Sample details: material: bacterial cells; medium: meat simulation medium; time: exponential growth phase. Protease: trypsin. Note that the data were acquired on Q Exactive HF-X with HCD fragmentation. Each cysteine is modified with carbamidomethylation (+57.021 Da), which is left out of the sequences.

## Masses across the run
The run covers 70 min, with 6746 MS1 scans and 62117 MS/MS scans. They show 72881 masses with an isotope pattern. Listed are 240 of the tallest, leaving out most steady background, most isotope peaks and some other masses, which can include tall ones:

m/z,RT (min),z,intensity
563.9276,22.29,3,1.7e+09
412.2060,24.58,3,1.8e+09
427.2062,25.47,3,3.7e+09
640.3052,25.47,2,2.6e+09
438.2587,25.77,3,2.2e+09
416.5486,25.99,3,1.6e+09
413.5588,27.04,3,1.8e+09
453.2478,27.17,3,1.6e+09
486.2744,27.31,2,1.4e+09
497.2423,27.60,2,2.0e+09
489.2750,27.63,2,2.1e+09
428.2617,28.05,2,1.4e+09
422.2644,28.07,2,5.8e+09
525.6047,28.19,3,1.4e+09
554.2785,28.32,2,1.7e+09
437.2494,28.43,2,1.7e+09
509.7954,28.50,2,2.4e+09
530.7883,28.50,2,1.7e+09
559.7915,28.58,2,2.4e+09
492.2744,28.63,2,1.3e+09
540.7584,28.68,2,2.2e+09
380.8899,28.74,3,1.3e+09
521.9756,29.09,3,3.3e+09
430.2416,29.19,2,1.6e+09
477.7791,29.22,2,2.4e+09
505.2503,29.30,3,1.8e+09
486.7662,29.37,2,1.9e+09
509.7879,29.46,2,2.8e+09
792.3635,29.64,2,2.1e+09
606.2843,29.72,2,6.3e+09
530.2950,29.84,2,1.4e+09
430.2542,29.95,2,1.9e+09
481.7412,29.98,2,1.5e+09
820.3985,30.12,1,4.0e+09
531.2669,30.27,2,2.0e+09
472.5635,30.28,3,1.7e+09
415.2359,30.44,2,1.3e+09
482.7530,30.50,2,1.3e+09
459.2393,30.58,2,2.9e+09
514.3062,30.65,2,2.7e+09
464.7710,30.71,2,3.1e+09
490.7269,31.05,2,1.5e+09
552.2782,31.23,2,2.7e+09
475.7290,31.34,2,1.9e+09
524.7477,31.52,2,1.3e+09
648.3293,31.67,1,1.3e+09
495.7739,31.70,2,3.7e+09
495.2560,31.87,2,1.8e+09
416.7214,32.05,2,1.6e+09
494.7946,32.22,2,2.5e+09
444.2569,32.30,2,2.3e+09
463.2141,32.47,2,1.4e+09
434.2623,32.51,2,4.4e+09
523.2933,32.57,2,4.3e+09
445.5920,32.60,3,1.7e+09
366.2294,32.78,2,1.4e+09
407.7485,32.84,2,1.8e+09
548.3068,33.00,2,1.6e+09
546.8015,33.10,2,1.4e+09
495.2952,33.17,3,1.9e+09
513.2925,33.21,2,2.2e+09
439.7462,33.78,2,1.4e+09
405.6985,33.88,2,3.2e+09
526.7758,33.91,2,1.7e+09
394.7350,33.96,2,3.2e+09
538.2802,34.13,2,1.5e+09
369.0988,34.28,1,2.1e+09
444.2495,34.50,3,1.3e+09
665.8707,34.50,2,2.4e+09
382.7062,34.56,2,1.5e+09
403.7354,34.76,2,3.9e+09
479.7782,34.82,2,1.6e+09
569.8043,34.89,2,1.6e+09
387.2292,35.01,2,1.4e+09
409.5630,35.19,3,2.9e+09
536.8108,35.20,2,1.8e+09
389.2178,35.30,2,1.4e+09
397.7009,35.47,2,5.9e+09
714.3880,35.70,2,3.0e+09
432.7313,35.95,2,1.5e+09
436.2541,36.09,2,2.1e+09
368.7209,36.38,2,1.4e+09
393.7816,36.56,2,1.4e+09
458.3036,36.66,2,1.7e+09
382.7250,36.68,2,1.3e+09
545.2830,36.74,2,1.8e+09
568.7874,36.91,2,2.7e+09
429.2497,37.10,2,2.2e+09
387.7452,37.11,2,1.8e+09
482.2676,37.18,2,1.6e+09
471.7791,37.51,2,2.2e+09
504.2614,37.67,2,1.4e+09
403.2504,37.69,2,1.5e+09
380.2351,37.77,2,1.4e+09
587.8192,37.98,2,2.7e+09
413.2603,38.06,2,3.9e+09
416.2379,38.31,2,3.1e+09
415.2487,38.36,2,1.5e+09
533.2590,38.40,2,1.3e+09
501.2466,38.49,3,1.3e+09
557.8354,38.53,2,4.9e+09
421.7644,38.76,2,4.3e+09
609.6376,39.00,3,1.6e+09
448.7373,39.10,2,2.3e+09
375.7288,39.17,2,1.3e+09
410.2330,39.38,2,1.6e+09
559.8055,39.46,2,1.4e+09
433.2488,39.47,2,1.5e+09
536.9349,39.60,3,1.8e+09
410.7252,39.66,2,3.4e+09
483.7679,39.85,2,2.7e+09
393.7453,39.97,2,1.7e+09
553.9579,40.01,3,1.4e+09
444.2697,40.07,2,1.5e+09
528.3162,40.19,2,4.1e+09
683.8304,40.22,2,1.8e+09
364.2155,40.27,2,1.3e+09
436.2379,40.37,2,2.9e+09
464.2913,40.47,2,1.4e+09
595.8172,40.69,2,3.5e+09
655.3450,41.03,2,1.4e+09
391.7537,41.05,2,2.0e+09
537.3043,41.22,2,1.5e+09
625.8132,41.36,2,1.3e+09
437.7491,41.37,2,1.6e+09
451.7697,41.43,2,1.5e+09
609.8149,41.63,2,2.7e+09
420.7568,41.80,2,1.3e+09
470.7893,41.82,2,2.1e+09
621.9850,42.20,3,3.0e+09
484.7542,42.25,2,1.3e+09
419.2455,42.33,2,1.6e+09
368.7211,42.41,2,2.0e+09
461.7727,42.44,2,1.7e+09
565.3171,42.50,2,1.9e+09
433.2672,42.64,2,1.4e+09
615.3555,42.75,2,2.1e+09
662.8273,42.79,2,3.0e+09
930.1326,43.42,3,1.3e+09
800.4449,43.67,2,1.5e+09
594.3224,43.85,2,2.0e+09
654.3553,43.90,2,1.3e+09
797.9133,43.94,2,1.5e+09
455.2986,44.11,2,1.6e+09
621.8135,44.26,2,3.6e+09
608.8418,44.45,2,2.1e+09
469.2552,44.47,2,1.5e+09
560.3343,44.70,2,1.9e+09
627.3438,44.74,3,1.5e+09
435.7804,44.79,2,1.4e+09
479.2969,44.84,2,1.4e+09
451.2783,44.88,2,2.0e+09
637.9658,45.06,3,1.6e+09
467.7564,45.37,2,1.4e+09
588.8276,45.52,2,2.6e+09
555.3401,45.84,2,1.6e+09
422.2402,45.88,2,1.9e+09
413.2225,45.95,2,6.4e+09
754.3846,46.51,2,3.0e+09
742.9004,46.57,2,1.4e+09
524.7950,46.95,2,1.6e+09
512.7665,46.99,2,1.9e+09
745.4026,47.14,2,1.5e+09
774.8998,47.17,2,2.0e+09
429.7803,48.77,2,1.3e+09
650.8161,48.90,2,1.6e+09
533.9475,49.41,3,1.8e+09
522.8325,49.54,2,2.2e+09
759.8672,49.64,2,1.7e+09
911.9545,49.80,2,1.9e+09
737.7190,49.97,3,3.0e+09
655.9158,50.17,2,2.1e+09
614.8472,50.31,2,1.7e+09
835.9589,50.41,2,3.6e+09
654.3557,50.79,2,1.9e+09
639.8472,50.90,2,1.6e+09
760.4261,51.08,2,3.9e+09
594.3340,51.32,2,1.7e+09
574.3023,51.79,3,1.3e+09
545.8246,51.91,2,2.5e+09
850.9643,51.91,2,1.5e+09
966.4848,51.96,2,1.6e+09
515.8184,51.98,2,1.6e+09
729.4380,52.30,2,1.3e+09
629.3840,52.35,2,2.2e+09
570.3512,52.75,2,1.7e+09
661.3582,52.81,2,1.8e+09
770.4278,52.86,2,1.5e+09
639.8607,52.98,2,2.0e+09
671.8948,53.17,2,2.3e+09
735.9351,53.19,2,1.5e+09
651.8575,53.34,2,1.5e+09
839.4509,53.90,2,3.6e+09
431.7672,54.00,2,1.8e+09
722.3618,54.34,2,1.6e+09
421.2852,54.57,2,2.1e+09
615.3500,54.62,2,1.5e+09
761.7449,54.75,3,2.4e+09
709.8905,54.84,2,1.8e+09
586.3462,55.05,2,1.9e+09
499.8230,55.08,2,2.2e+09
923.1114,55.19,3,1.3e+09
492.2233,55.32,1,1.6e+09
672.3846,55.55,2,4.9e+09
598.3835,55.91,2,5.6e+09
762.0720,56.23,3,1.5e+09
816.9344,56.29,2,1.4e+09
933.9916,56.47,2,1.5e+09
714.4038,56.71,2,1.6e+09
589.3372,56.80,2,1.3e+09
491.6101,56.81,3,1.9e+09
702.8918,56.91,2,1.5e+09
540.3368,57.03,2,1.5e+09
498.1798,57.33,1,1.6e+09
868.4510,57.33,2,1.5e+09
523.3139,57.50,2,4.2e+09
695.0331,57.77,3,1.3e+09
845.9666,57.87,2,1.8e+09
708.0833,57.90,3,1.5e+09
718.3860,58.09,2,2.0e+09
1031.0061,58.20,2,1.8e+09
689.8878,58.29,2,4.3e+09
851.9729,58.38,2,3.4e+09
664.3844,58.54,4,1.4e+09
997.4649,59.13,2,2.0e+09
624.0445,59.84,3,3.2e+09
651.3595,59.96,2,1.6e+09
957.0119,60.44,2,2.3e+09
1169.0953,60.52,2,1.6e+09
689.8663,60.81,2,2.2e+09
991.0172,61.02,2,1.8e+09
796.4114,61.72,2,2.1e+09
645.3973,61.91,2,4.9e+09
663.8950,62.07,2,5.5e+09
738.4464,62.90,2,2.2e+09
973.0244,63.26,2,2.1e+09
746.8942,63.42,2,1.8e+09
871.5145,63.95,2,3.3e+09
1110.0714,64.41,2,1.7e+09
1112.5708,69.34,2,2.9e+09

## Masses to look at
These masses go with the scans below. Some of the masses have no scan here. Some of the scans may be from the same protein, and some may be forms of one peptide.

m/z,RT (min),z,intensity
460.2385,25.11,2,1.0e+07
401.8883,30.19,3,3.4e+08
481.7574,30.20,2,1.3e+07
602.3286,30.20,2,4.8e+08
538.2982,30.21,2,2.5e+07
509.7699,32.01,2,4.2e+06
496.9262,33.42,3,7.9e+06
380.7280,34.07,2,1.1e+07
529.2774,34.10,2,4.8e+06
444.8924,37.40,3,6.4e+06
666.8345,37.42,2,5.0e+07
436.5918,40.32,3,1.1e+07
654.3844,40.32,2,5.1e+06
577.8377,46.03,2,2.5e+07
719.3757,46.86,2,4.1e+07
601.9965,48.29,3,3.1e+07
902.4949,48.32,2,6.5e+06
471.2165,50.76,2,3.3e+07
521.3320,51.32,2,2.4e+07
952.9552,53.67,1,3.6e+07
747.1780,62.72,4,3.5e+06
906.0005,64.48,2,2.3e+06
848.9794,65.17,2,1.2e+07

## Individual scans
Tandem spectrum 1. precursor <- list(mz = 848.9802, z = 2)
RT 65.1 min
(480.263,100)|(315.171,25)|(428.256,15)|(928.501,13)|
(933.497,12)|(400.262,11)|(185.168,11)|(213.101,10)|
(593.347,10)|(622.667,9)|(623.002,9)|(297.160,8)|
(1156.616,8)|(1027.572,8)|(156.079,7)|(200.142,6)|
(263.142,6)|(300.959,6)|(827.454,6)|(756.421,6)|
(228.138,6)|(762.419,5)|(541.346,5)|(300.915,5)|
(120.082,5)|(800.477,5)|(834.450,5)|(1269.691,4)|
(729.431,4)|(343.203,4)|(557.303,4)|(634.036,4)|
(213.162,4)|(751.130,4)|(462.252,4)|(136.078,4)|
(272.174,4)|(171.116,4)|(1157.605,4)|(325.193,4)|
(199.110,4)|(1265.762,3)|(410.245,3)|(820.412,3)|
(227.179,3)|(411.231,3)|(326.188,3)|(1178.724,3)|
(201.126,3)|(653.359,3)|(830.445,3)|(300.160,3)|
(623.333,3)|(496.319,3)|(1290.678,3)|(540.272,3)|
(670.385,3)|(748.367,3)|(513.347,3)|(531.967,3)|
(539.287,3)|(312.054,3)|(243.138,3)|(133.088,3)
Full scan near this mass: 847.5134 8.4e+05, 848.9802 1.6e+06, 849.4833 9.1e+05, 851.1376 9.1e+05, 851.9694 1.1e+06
Top hit: LSNLLEVTAYIPGIGH (0.99)
Ion assignments: 480.263 [y5]; 315.171 [b3]; 428.256 [b4]; 928.501 [y9]; 400.262 [a4]; 213.101 [y2]; 593.347 [y6]; 297.160 [b3-H2O]; 1156.616 [y11]; 1027.572 [y10]; 156.079 [y1]; 200.142 [internal NL-CO]; 827.454 [y8]; 756.421 [y7]; 228.138 [internal NL]; 541.346 [b5]; 1269.691 [y12]; 136.078 [imm Y]; 171.116 [internal GI]; 325.193 [internal PGIG]; 410.245 [b4-H2O]; 227.179 [internal LL]; 411.231 [b4-NH3]; 326.188 [y3]; 201.126 [b2]; 653.359 [b6-NH3]; 670.385 [b6]; 513.347 [a5]; 243.138 [internal LE]

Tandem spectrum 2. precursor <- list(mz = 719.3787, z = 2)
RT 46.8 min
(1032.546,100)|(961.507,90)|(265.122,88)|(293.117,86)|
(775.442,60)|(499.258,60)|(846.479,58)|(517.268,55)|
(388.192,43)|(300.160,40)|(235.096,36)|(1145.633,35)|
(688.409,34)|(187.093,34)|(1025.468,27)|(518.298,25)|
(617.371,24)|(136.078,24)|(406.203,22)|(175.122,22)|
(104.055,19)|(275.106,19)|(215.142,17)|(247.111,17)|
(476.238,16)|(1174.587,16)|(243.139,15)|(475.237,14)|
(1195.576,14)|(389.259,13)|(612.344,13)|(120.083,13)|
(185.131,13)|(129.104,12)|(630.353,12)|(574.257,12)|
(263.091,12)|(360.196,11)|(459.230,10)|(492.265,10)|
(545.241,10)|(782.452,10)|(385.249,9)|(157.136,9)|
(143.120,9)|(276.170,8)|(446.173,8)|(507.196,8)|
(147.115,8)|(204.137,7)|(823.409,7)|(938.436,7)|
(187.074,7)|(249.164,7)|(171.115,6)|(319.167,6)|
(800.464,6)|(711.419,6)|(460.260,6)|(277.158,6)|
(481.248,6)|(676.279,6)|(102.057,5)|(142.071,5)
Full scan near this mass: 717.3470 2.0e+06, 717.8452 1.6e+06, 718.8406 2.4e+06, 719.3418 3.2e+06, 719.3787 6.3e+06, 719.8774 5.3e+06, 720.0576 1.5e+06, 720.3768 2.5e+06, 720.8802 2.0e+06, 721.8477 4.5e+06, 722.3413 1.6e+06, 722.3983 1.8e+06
Top hit: EYLADASAVELTR (0.90)
Ion assignments: 1032.546 [y10]; 961.507 [y9]; 265.122 [a2]; 293.117 [b2]; 775.442 [y7]; 846.479 [y8]; 388.192 [b3-H2O]; 300.160 [internal LAD]; 1145.633 [y11]; 688.409 [y6]; 518.298 [y4]; 617.371 [y5]; 136.078 [imm Y]; 406.203 [b3]; 175.122 [y1]; 275.106 [b2-H2O]; 215.142 [internal LT]; 243.139 [internal EL]; 389.259 [y3]; 185.131 [internal LA]; 574.257 [b5-H2O]; 459.230 [b4-H2O]; 157.136 [internal LA-CO]; 143.120 [internal AV-CO]; 276.170 [y2]; 187.074 [internal AD]; 249.164 [internal YL-CO]; 171.115 [internal AV]; 277.158 [internal YL]; 102.057 [a1]

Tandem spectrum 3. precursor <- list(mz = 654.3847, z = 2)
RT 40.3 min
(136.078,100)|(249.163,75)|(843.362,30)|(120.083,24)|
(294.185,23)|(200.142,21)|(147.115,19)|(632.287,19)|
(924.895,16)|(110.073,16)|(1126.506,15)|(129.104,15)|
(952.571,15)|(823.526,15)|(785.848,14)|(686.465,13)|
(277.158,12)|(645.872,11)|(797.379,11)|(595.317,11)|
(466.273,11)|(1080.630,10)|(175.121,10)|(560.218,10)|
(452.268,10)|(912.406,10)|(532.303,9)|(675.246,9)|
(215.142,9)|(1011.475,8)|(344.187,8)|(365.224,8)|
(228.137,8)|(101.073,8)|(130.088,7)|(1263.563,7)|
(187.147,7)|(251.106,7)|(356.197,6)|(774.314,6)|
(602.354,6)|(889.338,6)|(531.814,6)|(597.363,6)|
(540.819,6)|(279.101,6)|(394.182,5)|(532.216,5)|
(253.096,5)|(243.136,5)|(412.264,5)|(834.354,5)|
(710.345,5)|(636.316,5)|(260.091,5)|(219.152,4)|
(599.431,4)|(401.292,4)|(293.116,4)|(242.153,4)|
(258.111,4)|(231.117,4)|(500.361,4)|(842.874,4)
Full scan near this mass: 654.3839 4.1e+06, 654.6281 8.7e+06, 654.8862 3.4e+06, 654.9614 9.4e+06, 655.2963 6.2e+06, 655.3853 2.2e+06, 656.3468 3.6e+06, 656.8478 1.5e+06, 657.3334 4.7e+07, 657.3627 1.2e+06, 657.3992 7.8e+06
Top hit: NLQEHSVVLIR (0.99)
Ion assignments: 200.142 [a2]; 110.073 [imm H]; 952.571 [y8]; 823.526 [y7]; 686.465 [y6]; 645.872 [prec-NH3^2+]; 1080.630 [y9]; 175.121 [y1]; 532.303 [y9-NH3^2+]; 228.137 [b2]; 101.073 [imm Q]; 356.197 [b3]; 531.814 [y9-H2O^2+]; 597.363 [y10^2+]; 540.819 [y9^2+]; 412.264 [y7^2+]; 599.431 [y5]; 401.292 [y3]; 500.361 [y4]

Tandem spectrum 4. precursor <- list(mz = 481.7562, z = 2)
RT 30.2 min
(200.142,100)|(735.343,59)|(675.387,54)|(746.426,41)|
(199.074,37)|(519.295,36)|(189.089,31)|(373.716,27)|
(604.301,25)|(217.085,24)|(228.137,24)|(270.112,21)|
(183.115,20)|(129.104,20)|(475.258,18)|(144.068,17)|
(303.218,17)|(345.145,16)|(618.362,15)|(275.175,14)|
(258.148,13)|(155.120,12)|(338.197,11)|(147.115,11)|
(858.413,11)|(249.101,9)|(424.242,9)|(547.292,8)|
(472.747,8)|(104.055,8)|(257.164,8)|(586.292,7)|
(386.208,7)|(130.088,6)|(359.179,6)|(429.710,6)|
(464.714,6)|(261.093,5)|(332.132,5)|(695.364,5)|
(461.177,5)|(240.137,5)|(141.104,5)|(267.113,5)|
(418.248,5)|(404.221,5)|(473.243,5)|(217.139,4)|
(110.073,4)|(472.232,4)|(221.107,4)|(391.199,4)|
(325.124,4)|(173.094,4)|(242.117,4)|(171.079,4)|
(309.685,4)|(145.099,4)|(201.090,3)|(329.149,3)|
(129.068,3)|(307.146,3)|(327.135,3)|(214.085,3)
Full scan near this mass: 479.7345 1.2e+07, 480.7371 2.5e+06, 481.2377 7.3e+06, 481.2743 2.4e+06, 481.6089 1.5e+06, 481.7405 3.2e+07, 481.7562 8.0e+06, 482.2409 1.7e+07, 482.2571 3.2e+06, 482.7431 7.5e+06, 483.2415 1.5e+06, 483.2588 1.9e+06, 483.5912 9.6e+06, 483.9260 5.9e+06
Top hit: DTAGVTDRK (0.99)
Ion assignments: 675.387 [y6]; 746.426 [y7]; 199.074 [b2-H2O]; 519.295 [y4]; 189.089 [a2]; 373.716 [y7^2+]; 217.085 [b2]; 228.137 [internal AGV]; 270.112 [b3-H2O]; 129.104 [y1-H2O]; 303.218 [y2]; 345.145 [b4]; 618.362 [y5]; 258.148 [internal GVT]; 338.197 [y6^2+]; 147.115 [y1]; 424.242 [y8^2+]; 472.747 [prec-H2O^2+]; 130.088 [y1-NH3]; 240.137 [internal GVT-H2O]; 418.248 [y3]; 473.243 [prec-NH3^2+]; 173.094 [internal TA]; 309.685 [y5^2+]; 145.099 [internal TA-CO]; 129.068 [internal AG]; 327.135 [b4-H2O]

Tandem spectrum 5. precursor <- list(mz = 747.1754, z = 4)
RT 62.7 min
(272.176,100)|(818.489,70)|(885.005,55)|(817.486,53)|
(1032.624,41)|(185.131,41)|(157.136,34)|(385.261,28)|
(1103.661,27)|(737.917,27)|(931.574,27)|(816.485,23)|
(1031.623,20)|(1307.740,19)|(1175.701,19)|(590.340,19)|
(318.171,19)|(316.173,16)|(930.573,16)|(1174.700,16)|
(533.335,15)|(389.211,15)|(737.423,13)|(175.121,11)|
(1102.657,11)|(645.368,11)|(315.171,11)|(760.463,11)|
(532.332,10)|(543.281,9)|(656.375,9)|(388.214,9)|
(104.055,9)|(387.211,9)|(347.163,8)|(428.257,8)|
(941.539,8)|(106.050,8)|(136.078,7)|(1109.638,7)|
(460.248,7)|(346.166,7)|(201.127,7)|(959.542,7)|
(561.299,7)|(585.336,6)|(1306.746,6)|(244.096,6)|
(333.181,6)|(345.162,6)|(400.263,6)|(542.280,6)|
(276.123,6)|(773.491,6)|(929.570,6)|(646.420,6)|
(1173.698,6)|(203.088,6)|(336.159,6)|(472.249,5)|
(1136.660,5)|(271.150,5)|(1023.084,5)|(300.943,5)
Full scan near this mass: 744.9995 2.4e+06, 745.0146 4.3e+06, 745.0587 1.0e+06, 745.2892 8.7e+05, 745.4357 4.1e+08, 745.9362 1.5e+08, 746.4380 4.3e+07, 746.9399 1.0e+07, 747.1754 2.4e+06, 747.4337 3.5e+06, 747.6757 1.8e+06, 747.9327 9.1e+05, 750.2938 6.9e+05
Against scan 1, this peptide measures about 1288.73 Da heavier. The peaks in common include scan 1's b2, b3 and b4.
Top hit: LSNLLEVTAYIPGIGHNLQEHSVVLIR (0.90)
Ion assignments: 885.005 [y16^2+]; 1307.740 [y11]; 1175.701 [y10-H2O]; 590.340 [y16^3+]; 175.121 [y1]; 645.368 [y11-H2O^2+]; 315.171 [b3]; 428.257 [b4]; 941.539 [b9]; 136.078 [imm Y]; 201.127 [b2]; 400.263 [a4]; 1023.084 [y18^2+]

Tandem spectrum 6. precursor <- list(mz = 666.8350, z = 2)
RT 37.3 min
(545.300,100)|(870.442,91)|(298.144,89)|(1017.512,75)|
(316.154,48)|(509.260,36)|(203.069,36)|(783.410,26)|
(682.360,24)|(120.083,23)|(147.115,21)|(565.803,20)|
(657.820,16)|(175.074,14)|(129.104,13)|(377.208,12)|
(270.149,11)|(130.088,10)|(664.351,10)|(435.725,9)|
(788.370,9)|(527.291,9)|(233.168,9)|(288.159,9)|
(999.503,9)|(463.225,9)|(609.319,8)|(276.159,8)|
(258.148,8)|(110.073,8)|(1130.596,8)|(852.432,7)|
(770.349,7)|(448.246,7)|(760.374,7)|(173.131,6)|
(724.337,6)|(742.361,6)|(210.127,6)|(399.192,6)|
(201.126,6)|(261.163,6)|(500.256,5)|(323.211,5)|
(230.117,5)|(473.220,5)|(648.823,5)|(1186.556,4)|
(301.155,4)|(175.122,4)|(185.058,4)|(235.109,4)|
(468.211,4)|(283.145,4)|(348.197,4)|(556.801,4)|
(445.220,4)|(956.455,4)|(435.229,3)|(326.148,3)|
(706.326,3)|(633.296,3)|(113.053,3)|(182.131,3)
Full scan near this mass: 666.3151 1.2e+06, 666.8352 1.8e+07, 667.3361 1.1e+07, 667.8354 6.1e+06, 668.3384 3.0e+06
Top hit: DSLFSTHPATEK (0.99)
Ion assignments: 545.300 [y5]; 870.442 [y8]; 298.144 [b3-H2O]; 1017.512 [y9]; 316.154 [b3]; 509.260 [y9^2+]; 203.069 [b2]; 783.410 [y7]; 682.360 [y6]; 120.083 [imm F]; 147.115 [y1]; 565.803 [y10^2+]; 175.074 [a2]; 129.104 [y1-H2O]; 377.208 [y3]; 270.149 [internal PAT]; 130.088 [y1-NH3]; 664.351 [y6-H2O]; 435.725 [y8^2+]; 788.370 [b7]; 527.291 [y5-H2O]; 233.168 [internal LF-CO]; 288.159 [a3]; 999.503 [y9-H2O]; 463.225 [b4]; 609.319 [y11^2+]; 276.159 [y2]; 258.148 [y2-H2O]; 110.073 [imm H]; 1130.596 [y10]; 852.432 [y8-H2O]; 770.349 [b7-H2O]; 448.246 [y4]; 760.374 [a7]; 173.131 [internal SL-CO]; 399.192 [internal PATE]; 201.126 [internal SL]; 261.163 [internal LF]; 500.256 [y9-H2O^2+]; 473.220 [internal FSTH]; 1186.556 [b11]; 185.058 [b2-H2O]; 235.109 [internal FS]; 348.197 [internal SLF]; 556.801 [y10-H2O^2+]; 956.455 [b9]; 435.229 [a4]; 326.148 [internal STH]; 633.296 [b6-H2O]

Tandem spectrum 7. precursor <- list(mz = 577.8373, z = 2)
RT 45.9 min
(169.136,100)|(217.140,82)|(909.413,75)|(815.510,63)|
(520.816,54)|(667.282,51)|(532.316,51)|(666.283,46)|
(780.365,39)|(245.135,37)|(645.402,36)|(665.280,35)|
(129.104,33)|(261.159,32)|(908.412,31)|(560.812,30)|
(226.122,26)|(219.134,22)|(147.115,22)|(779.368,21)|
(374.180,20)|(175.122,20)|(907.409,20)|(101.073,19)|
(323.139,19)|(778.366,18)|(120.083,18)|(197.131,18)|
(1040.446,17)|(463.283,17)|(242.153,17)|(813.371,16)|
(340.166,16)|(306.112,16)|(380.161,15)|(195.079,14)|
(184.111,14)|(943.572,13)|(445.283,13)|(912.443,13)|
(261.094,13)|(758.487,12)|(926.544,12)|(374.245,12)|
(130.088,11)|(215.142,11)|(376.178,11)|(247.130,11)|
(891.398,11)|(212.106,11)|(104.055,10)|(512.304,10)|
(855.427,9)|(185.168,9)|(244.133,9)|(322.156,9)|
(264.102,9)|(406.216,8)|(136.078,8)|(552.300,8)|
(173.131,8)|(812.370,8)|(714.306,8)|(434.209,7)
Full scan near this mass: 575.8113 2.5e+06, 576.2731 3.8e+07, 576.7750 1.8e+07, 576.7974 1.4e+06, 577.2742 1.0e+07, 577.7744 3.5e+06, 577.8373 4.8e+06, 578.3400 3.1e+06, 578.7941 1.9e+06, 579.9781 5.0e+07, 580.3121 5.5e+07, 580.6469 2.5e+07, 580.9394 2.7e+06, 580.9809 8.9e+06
Top hit: NPQGLISALNK (0.99)
Ion assignments: 815.510 [y8]; 520.816 [y10^2+]; 532.316 [y5]; 645.402 [y6]; 129.104 [y1-H2O]; 261.159 [y2]; 147.115 [y1]; 101.073 [imm Q]; 323.139 [b3-NH3]; 463.283 [y9-H2O^2+]; 340.166 [b3]; 380.161 [b4-NH3]; 195.079 [b2-NH3]; 184.111 [a2]; 943.572 [y9]; 445.283 [y4]; 758.487 [y7]; 926.544 [y9-NH3]; 374.245 [y3]; 130.088 [y1-NH3]; 212.106 [b2]; 512.304 [y10-NH3^2+]; 244.133 [y2-NH3]; 322.156 [b3-H2O]

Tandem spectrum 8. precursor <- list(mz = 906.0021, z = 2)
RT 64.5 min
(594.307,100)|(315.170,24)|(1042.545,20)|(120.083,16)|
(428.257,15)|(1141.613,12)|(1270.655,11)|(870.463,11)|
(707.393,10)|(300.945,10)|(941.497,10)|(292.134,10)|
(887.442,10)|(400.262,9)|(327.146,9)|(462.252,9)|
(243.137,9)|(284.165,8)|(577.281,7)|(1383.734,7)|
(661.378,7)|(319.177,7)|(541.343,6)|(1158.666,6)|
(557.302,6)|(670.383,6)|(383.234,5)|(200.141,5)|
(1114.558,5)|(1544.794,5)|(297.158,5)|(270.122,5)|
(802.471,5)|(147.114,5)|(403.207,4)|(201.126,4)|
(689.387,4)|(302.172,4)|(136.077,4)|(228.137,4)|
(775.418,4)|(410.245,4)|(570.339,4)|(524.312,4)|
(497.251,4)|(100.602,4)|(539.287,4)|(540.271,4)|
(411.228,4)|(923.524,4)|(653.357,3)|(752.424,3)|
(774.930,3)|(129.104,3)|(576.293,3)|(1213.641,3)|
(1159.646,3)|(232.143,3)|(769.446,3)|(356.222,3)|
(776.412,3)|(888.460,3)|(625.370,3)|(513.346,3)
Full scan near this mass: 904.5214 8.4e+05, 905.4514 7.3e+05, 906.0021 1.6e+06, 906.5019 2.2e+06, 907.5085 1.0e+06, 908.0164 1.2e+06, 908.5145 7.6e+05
Relative to scan 1, the neutral mass is about 114.04 Da heavier. Shared peaks include scan 1's b2, b3, b4, b5 and b6. Shifted by that mass: that scan's y1 to 270.122 (y2 here), y2 to 327.146 (y3 here), y5 to 594.307 (y6 here), y6 to 707.393 (y7 here), y7 to 870.463 (y8 here).
Top hit: LSNLLEVTAYIPGIGHN (0.99)
Ion assignments: 594.307 [y6]; 315.170 [b3]; 1042.545 [y10]; 428.257 [b4]; 1141.613 [y11]; 1270.655 [y12]; 870.463 [y8]; 707.393 [y7]; 941.497 [y9]; 400.262 [a4]; 327.146 [y3]; 462.252 [internal PGIGH]; 243.137 [internal LE]; 577.281 [y6-NH3]; 1383.734 [y13]; 541.343 [b5]; 670.383 [b6]; 200.141 [internal NL-CO]; 297.158 [b3-H2O]; 270.122 [y2]; 201.126 [b2]; 136.077 [imm Y]; 228.137 [internal NL]; 410.245 [b4-H2O]; 524.312 [b5-NH3]; 497.251 [y5]; 411.228 [b4-NH3]; 923.524 [b9-H2O]; 653.357 [b6-NH3]; 752.424 [b7-NH3]; 769.446 [b7]; 356.222 [internal LLE]; 513.346 [a5]

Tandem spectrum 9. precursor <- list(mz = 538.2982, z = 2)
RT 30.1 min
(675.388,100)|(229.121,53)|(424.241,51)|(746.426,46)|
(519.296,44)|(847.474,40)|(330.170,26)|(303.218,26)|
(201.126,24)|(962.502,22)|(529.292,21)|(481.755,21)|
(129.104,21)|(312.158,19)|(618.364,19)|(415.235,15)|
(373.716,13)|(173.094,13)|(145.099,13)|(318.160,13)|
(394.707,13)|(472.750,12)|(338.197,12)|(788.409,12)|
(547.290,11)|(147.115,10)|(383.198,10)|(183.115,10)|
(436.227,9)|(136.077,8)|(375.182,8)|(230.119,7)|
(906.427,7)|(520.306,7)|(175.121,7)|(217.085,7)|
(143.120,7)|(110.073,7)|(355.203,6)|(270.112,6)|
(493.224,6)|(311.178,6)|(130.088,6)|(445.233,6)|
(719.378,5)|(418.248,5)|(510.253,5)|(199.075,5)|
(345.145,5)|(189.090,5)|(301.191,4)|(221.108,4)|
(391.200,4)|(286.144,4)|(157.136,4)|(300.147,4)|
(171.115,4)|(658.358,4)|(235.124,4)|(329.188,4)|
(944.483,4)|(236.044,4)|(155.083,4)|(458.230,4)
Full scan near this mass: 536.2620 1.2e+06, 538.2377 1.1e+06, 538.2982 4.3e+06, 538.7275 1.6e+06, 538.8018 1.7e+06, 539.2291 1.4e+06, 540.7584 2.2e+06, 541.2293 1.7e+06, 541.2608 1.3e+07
Against scan 4, the neutral mass is about 113.08 Da heavier. The two peak together, so the shorter may have broken off the longer in the ion source. Recurring here: scan 4's y3, y4, y5, y6, y6^2+, y7, y7^2+ and y8^2+. Moved by the same mass: that scan's b2 to 330.170 (b3 here), b4 to 458.230 (b5 here).
Top hit: LDTAGVTDRK (0.99)
Ion assignments: 675.388 [y6]; 229.121 [b2]; 424.241 [y8^2+]; 746.426 [y7]; 519.296 [y4]; 847.474 [y8]; 330.170 [b3]; 303.218 [y2]; 201.126 [a2]; 962.502 [y9]; 529.292 [prec-H2O^2+]; 481.755 [y9^2+]; 129.104 [y1-H2O]; 312.158 [b3-H2O]; 618.364 [y5]; 415.235 [y8-H2O^2+]; 373.716 [y7^2+]; 173.094 [internal TA]; 145.099 [internal TA-CO]; 472.750 [y9-H2O^2+]; 338.197 [y6^2+]; 147.115 [y1]; 383.198 [b4-H2O]; 230.119 [internal TAG]; 217.085 [internal DT]; 130.088 [y1-NH3]; 418.248 [y3]; 199.075 [internal DT-H2O]; 345.145 [internal DTAG]; 189.090 [internal DT-CO]; 658.358 [y6-NH3]; 329.188 [y6-H2O^2+]; 155.083 [internal TA-H2O]; 458.230 [b5]

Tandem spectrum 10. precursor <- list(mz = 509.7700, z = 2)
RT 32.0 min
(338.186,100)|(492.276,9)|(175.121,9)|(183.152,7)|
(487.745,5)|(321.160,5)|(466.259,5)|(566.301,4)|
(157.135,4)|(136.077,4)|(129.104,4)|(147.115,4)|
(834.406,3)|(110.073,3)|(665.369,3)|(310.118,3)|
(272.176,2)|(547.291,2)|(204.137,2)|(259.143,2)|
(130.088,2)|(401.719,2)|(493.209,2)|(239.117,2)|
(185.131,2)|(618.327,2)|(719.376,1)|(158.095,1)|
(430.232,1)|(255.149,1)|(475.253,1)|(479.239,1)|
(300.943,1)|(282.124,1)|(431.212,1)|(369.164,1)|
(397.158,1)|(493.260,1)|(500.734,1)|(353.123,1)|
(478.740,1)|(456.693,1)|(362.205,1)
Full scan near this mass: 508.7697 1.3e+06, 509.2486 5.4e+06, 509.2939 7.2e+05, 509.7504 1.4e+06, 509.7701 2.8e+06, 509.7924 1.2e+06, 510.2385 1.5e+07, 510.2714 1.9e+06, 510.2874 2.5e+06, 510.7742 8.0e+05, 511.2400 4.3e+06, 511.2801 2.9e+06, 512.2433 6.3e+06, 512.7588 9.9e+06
Top hit: ALDTAGVTDR (0.90)
Ion assignments: 175.121 [y1]; 157.135 [a2]; 834.406 [y8]; 547.291 [y5]; 185.131 [b2]; 618.327 [y6]; 719.376 [y7]; 158.095 [y1-NH3]

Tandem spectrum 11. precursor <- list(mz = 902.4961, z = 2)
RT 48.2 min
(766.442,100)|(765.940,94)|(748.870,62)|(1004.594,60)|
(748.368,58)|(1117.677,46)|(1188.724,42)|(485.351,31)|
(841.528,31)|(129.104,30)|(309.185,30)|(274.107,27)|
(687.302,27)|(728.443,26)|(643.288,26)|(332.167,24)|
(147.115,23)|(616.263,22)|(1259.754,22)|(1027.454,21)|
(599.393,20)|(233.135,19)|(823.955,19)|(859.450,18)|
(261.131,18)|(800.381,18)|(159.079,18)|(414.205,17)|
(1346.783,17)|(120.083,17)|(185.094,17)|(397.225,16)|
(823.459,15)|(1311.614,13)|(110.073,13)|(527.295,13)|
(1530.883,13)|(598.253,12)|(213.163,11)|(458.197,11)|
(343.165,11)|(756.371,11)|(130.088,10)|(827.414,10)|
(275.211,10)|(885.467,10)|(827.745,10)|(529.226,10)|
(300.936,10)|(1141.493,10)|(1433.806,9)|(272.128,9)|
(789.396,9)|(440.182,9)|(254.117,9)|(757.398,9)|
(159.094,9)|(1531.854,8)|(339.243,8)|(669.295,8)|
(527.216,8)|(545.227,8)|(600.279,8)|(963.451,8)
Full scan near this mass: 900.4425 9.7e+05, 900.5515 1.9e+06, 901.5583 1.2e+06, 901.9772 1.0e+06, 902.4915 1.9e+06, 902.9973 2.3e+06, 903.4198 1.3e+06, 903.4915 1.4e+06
Top hit: SADPSSAALYIENPLKK (0.90)
Ion assignments: 766.442 [y14^2+ isotope]; 765.940 [y14^2+]; 1004.594 [y8]; 1117.677 [y9]; 1188.724 [y10]; 485.351 [y4]; 841.528 [y7]; 129.104 [y1-H2O]; 274.107 [b3]; 687.302 [b8]; 728.443 [y6]; 147.115 [y1]; 616.263 [b7]; 1259.754 [y11]; 599.393 [y5]; 823.955 [y15^2+ isotope]; 800.381 [b9]; 159.079 [b2]; 414.205 [internal PSSAA]; 1346.783 [y12]; 185.094 [internal PS]; 823.459 [y15^2+]; 1530.883 [y14]; 598.253 [b7-H2O]; 458.197 [b5]; 343.165 [internal PSSA]; 130.088 [y1-NH3]; 275.211 [y2]; 1433.806 [y13]; 272.128 [internal PSS]; 440.182 [b5-H2O]; 254.117 [internal PSS-H2O]; 339.243 [internal PLK]; 669.295 [b8-H2O]; 527.216 [b6-H2O]; 545.227 [b6]; 963.451 [b10]

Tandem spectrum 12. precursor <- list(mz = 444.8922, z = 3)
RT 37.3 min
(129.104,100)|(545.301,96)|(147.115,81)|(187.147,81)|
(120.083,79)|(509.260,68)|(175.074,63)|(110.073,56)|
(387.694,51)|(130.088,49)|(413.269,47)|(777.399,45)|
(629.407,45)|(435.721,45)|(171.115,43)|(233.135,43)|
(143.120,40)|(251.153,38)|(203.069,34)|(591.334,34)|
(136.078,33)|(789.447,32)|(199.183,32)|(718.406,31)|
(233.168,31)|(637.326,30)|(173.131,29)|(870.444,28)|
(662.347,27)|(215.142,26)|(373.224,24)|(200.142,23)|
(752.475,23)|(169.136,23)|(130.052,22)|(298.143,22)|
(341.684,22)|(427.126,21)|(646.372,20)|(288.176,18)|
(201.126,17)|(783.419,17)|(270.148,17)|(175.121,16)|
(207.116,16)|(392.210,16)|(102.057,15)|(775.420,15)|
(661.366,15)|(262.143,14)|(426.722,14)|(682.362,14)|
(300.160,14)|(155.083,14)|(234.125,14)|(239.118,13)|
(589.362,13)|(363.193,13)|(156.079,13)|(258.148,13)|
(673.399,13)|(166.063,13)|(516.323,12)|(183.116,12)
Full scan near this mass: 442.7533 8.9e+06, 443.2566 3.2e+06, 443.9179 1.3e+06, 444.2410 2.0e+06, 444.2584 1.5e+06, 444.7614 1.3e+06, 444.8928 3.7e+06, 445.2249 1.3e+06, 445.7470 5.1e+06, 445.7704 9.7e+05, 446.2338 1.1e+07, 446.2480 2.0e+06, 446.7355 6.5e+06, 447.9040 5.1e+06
Same neutral mass as scan 6, at another charge and at about the same time. The peaks in common include scan 6's b2, y1, y5, y6, y8, y8^2+ and y9^2+.
Top hit: DSLFSTHPATEK (0.99)
Ion assignments: 129.104 [y1-H2O]; 545.301 [y5]; 147.115 [y1]; 120.083 [imm F]; 509.260 [y9^2+]; 175.074 [a2]; 110.073 [imm H]; 130.088 [y1-NH3]; 435.721 [y8^2+]; 203.069 [b2]; 870.444 [y8]; 298.143 [b3-H2O]; 341.684 [y6^2+]; 270.148 [internal PAT]; 392.210 [y7^2+]; 102.057 [imm E]; 426.722 [y8-H2O^2+]; 682.362 [y6]; 258.148 [y2-H2O]

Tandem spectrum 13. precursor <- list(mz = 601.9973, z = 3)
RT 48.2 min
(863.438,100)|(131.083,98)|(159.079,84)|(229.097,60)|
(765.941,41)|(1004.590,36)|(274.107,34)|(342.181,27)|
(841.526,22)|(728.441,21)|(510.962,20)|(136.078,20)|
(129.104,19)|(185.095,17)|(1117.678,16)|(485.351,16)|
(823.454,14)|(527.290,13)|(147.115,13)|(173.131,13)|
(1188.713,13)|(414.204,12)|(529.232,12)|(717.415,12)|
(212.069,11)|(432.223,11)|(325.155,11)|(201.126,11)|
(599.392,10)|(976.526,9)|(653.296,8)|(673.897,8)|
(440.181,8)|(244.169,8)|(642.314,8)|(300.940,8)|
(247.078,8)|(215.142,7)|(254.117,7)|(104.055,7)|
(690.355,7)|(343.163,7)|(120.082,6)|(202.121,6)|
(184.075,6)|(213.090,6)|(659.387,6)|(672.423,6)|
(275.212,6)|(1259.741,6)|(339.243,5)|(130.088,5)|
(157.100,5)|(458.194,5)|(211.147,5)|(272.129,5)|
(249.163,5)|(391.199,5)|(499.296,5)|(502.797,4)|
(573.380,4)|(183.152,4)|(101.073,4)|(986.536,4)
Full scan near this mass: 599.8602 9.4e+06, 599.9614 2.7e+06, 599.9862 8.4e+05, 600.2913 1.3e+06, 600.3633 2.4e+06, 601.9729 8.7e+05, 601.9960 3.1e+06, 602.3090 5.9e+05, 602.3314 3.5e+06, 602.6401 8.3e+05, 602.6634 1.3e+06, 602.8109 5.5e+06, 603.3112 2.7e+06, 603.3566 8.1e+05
Same neutral mass as scan 11, at another charge and at about the same time. The peaks in common include scan 11's y5, y6, y7, y8, y9, y10, y14^2+ and y15^2+.
Top hit: SADPSSAALYIENPLKK (0.99)
Ion assignments: 131.083 [a2]; 159.079 [b2]; 765.941 [y14^2+]; 1004.590 [y8]; 274.107 [b3]; 841.526 [y7]; 728.441 [y6]; 510.962 [y14^3+]; 136.078 [imm Y]; 129.104 [y1-H2O]; 185.095 [internal PS]; 1117.678 [y9]; 485.351 [y4]; 823.454 [y15^2+]; 527.290 [internal PSSAAL]; 147.115 [y1]; 1188.713 [y10]; 414.204 [internal PSSAA]; 717.415 [y13^2+]; 599.392 [y5]; 673.897 [y12^2+]; 440.181 [b5-H2O]; 254.117 [internal PSS-H2O]; 343.163 [internal PSSA]; 213.090 [internal DP]; 275.212 [y2]; 339.243 [internal PLK]; 130.088 [y1-NH3]; 157.100 [internal PS-CO]; 458.194 [b5]; 211.147 [internal PL]; 272.129 [internal PSS]; 502.797 [y8^2+]; 183.152 [internal PL-CO]
Apparently also in the isolation window: NNLPIFDESR, 2+, precursor 602.81. Ions: 229.097 [b2]; 342.181 [b3]; 391.199 [y3]; 653.296 [y5]; 863.438 [y7]; 976.526 [y8]

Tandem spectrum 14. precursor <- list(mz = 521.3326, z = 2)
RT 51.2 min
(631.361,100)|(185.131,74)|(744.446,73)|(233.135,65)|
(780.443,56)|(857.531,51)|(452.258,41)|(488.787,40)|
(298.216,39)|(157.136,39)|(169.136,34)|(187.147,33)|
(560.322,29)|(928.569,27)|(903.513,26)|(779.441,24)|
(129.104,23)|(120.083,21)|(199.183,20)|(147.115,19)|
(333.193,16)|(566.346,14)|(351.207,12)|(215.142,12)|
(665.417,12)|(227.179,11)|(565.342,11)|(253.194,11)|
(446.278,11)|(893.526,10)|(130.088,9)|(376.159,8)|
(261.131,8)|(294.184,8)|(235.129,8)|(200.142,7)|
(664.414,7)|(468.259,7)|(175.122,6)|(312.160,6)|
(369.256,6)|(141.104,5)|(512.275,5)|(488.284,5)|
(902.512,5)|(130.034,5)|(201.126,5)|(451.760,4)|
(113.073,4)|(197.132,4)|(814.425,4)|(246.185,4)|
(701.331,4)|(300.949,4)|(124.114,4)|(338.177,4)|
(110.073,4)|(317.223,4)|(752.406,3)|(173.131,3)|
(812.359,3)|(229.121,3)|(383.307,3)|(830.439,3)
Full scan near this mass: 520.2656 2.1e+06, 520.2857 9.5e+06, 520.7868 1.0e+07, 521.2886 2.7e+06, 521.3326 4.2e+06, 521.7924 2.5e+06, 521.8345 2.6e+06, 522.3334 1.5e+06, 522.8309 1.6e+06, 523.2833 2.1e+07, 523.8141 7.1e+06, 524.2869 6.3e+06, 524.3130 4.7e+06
Top hit: IALLANIGTR (0.99)
Ion assignments: 631.361 [y6]; 185.131 [b2]; 744.446 [y7]; 857.531 [y8]; 298.216 [b3]; 157.136 [a2]; 560.322 [y5]; 928.569 [y9]; 199.183 [internal LL-CO]; 333.193 [y3]; 227.179 [internal LL]; 446.278 [y4]; 175.122 [y1]; 369.256 [internal ALLA]

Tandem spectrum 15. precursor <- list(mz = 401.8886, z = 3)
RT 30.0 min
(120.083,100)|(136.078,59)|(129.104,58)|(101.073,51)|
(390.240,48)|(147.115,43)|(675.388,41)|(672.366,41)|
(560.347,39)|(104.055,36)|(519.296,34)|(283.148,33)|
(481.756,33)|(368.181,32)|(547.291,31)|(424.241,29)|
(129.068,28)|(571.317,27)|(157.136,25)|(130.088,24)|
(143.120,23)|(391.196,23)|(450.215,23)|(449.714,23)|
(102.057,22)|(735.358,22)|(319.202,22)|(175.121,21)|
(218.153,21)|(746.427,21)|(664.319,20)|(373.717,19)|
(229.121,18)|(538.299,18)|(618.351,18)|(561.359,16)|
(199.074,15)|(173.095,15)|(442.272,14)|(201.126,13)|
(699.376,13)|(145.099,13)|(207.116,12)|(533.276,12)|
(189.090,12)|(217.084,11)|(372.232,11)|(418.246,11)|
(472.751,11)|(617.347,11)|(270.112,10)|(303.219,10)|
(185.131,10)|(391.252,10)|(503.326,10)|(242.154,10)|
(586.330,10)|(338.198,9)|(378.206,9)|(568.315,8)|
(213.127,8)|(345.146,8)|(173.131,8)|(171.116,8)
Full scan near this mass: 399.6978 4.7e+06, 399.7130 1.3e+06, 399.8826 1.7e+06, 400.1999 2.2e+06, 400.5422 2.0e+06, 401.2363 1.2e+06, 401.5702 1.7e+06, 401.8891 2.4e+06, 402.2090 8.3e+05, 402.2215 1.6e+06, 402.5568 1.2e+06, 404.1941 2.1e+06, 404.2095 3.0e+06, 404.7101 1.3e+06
Against scan 9, the neutral mass is about 128.06 Da heavier. The two peak together, so the shorter may have broken off the longer in the ion source. Shared peaks include that scan's y3, y4, y6, y6^2+, y7, y7^2+, y8^2+ and y9^2+.
Top hit: GALDTAGVTDRK (0.99)
Ion assignments: 129.104 [y1-H2O]; 101.073 [a2]; 147.115 [y1]; 675.388 [y6]; 519.296 [y4]; 481.756 [y9^2+]; 424.241 [y8^2+]; 129.068 [b2]; 130.088 [y1-NH3]; 746.427 [y7]; 373.717 [y7^2+]; 538.299 [y10^2+]; 418.246 [y3]; 472.751 [y9-H2O^2+]; 303.219 [y2]; 242.154 [b3]; 338.198 [y6^2+]; 345.146 [internal DTAG]

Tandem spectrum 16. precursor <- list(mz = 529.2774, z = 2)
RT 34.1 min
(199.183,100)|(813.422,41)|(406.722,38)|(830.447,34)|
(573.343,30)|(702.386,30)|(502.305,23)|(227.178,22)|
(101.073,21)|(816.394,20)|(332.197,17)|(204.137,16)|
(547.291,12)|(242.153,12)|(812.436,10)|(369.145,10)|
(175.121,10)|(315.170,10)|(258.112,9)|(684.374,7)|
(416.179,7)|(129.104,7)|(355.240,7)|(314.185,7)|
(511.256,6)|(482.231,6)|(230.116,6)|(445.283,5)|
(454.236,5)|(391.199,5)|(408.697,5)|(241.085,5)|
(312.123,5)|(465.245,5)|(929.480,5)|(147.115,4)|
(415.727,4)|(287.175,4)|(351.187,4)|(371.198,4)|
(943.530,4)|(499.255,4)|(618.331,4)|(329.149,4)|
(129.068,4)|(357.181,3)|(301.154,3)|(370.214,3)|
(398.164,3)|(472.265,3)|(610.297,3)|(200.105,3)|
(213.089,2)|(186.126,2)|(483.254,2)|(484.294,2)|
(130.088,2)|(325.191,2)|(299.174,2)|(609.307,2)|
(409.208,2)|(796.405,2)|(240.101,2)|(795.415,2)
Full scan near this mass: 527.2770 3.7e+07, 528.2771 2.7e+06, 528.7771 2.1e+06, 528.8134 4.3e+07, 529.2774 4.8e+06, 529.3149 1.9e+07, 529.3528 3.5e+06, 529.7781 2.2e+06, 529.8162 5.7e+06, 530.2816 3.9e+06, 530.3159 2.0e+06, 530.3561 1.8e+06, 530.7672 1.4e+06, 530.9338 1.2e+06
Compared with scan 10, this peptide measures about 39.01 Da heavier. Recurring here: scan 10's y1, y5 and y6.
Top hit: GALDT(-h2o)AGVTDR (0.85)
Ion assignments: 101.073 [a2]; 816.394 [y8]; 547.291 [y5]; 242.153 [b3]; 175.121 [y1]; 511.256 [b6]; 391.199 [y3]; 408.697 [y8^2+]; 465.245 [y9^2+]; 929.480 [y9]; 351.187 [y7^2+]; 618.331 [y6]; 129.068 [b2]; 357.181 [b4]; 301.154 [y6-NH3^2+]

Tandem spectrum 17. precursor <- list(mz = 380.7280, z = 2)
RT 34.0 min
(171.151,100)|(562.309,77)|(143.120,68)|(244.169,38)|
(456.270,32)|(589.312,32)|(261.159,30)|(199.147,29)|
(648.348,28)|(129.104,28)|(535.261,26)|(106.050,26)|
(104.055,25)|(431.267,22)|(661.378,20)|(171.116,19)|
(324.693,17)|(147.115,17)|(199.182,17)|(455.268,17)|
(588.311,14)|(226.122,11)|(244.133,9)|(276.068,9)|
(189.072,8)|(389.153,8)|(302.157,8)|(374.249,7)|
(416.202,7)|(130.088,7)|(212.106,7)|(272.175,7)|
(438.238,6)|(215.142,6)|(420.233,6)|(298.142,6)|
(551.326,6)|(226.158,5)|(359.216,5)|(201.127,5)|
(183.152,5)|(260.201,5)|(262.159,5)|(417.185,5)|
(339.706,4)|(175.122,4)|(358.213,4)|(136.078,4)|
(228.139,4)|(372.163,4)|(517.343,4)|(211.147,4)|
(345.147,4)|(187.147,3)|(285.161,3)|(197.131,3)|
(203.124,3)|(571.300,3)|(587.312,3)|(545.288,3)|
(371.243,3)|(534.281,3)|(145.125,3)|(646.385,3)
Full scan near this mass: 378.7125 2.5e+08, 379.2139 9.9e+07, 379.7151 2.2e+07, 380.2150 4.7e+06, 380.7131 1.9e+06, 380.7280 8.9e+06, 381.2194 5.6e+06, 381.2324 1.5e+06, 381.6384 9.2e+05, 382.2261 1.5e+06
Top hit: VVMGLNK (0.98)
Ion assignments: 171.151 [a2]; 562.309 [y5]; 261.159 [y2]; 199.147 [b2]; 129.104 [y1-H2O]; 104.055 [imm M]; 431.267 [y4]; 661.378 [y6]; 147.115 [y1]; 244.133 [y2-NH3]; 302.157 [internal MGL]; 374.249 [y3]; 416.202 [internal MGLN]; 130.088 [y1-NH3]; 285.161 [internal GLN]; 545.288 [y5-NH3]

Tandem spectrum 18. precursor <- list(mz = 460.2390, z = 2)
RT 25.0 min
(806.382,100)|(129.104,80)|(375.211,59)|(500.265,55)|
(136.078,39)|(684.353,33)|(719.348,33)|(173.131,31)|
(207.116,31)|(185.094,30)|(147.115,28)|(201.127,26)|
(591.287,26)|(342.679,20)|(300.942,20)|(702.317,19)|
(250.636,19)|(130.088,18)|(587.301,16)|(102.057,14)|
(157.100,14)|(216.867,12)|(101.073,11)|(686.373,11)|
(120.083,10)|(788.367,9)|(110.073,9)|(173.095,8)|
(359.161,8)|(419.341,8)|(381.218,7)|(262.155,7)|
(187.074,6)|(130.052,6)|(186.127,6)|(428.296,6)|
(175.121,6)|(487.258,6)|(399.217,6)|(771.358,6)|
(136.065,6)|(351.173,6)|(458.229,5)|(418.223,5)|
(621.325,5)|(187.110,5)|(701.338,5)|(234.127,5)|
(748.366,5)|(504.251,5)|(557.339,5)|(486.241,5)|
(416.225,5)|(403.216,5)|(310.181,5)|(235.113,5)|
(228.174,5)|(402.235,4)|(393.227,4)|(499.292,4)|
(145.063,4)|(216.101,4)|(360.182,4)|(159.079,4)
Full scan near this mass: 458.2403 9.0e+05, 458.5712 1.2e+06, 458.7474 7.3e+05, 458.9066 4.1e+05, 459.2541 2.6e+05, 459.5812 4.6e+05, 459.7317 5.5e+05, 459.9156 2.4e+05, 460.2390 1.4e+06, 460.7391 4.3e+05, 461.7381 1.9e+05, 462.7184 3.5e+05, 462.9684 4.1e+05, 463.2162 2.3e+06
Top hit: ISQSEPMK (0.99)
Ion assignments: 806.382 [y7]; 129.104 [y1-H2O]; 375.211 [y3]; 719.348 [y6]; 173.131 [a2]; 147.115 [y1]; 201.127 [b2]; 591.287 [y5]; 702.317 [y6-NH3]; 130.088 [y1-NH3]; 102.057 [imm E]; 101.073 [imm Q]; 788.367 [y7-H2O]; 351.173 [y6-H2O^2+]; 701.338 [y6-H2O]; 504.251 [y4]; 486.241 [y4-H2O]

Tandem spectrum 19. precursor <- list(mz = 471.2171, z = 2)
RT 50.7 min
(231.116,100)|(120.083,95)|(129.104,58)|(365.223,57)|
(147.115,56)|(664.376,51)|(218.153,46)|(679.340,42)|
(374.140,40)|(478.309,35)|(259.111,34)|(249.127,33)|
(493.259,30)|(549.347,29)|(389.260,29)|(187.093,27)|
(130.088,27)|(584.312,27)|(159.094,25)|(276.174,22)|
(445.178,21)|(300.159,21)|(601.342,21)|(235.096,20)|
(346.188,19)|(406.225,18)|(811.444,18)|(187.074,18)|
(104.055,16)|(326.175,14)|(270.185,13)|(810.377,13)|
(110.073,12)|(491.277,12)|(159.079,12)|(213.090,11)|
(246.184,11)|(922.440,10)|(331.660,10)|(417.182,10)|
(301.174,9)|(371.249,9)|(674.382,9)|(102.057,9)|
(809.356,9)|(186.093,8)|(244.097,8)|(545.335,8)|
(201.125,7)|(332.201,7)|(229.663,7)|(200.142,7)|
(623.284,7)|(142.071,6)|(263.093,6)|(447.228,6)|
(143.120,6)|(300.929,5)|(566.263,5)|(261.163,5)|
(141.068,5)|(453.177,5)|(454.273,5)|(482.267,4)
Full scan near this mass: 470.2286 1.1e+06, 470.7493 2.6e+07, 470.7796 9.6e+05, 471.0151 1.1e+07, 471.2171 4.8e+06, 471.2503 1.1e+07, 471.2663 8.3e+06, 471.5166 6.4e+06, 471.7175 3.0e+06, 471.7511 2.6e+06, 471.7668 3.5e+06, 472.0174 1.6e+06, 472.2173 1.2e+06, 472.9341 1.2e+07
Top hit: MMWFGGGR (0.99)
Ion assignments: 120.083 [imm F]; 679.340 [y6]; 493.259 [y5]; 159.094 [imm W]; 235.096 [a2]; 346.188 [y4]; 104.055 [imm M]; 810.377 [y7]; 331.660 [y6-NH3^2+]; 263.093 [b2]
Apparently also in the isolation window: FKLPDIGEGIHEGEIVK, 4+, precursor 471.02. Ions: 147.115 [y1]; 246.184 [y2]; 276.174 [b2]; 389.260 [b3]; 545.335 [y5]; 601.342 [b5]; 674.382 [y6]; 811.444 [y7]

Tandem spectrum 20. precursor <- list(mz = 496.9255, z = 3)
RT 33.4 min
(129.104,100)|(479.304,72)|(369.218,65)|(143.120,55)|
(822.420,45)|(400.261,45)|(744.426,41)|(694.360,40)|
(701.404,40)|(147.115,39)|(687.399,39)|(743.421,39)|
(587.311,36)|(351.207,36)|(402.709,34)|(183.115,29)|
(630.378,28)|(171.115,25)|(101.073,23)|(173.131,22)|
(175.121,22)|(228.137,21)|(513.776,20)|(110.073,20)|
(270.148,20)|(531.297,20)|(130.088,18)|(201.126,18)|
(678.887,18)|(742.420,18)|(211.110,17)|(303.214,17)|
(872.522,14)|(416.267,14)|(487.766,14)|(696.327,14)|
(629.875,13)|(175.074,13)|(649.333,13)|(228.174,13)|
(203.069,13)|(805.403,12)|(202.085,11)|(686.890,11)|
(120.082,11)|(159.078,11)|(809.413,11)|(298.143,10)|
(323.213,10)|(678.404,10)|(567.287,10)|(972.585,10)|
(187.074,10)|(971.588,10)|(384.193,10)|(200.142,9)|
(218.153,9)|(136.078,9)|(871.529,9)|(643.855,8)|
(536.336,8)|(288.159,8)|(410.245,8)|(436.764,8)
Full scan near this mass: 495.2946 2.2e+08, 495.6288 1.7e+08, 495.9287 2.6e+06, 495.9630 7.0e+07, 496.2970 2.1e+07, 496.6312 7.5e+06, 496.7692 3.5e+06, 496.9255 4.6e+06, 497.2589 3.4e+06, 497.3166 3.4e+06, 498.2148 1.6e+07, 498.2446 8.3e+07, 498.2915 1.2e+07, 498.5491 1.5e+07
Compared with scan 6, the neutral mass is about 156.10 Da heavier. Recurring here: scan 6's b2. Moved by the same mass, divided by the ion's charge: that scan's y5 to 701.404 (y6 here), y8^2+ to 513.776 (y9^2+ here), y9^2+ to 587.311 (y10^2+ here), y10^2+ to 643.855 (y11^2+ here).
Top hit: DSLFSTHPATEKR (0.99)
Ion assignments: 701.404 [y6]; 587.311 [y10^2+]; 351.207 [y6^2+]; 175.121 [y1]; 513.776 [y9^2+]; 110.073 [imm H]; 175.074 [a2]; 203.069 [b2]; 120.082 [imm F]; 298.143 [b3-H2O]; 643.855 [y11^2+]; 288.159 [a3]

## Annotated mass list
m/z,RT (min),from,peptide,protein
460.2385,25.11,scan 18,ISQSEPMK,htpX
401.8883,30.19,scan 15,GALDTAGVTDRK,rpsL
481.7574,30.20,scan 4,DTAGVTDRK,rpsL
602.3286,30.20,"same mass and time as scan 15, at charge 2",GALDTAGVTDRK,rpsL
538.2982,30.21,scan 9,LDTAGVTDRK,rpsL
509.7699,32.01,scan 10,ALDTAGVTDR,rpsL
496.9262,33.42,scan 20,DSLFSTHPATEKR,htpX
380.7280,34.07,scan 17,VVMGLNK,htpX
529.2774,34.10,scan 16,GALDT(-h2o)AGVTDR,rpsL
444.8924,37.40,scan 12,DSLFSTHPATEK,htpX
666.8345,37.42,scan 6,DSLFSTHPATEK,htpX
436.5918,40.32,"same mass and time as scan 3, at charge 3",NLQEHSVVLIR,rpsL
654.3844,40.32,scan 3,NLQEHSVVLIR,rpsL
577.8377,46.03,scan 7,NPQGLISALNK,htpX
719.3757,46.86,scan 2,EYLADASAVELTR,htpX
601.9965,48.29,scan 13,SADPSSAALYIENPLKK,htpX
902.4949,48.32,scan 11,SADPSSAALYIENPLKK,htpX
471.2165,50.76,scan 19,MMWFGGGR,htpX
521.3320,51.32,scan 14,IALLANIGTR,htpX
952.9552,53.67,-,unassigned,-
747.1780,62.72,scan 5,LSNLLEVTAYIPGIGHNLQEHSVVLIR,rpsL
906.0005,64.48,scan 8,LSNLLEVTAYIPGIGHN,rpsL
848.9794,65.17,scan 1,LSNLLEVTAYIPGIGH,rpsL

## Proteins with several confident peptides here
- Scans 1, 3, 4, 5, 8, 9, 10, 15 and 16: 9 peptides of Small ribosomal subunit protein uS12 (rpsL, A0A2R7ZU62). These scans cover residues 70-96 and 113-124 of its 137 residues.
- Scans 2, 6, 7, 11, 12, 13, 14, 17, 18, 19 and 20: 9 peptides of Protease HtpX homolog (htpX, A0A2R7ZVQ0). These scans cover residues 64-70, 167-184, 226-274 and 278-290 of its 297 residues.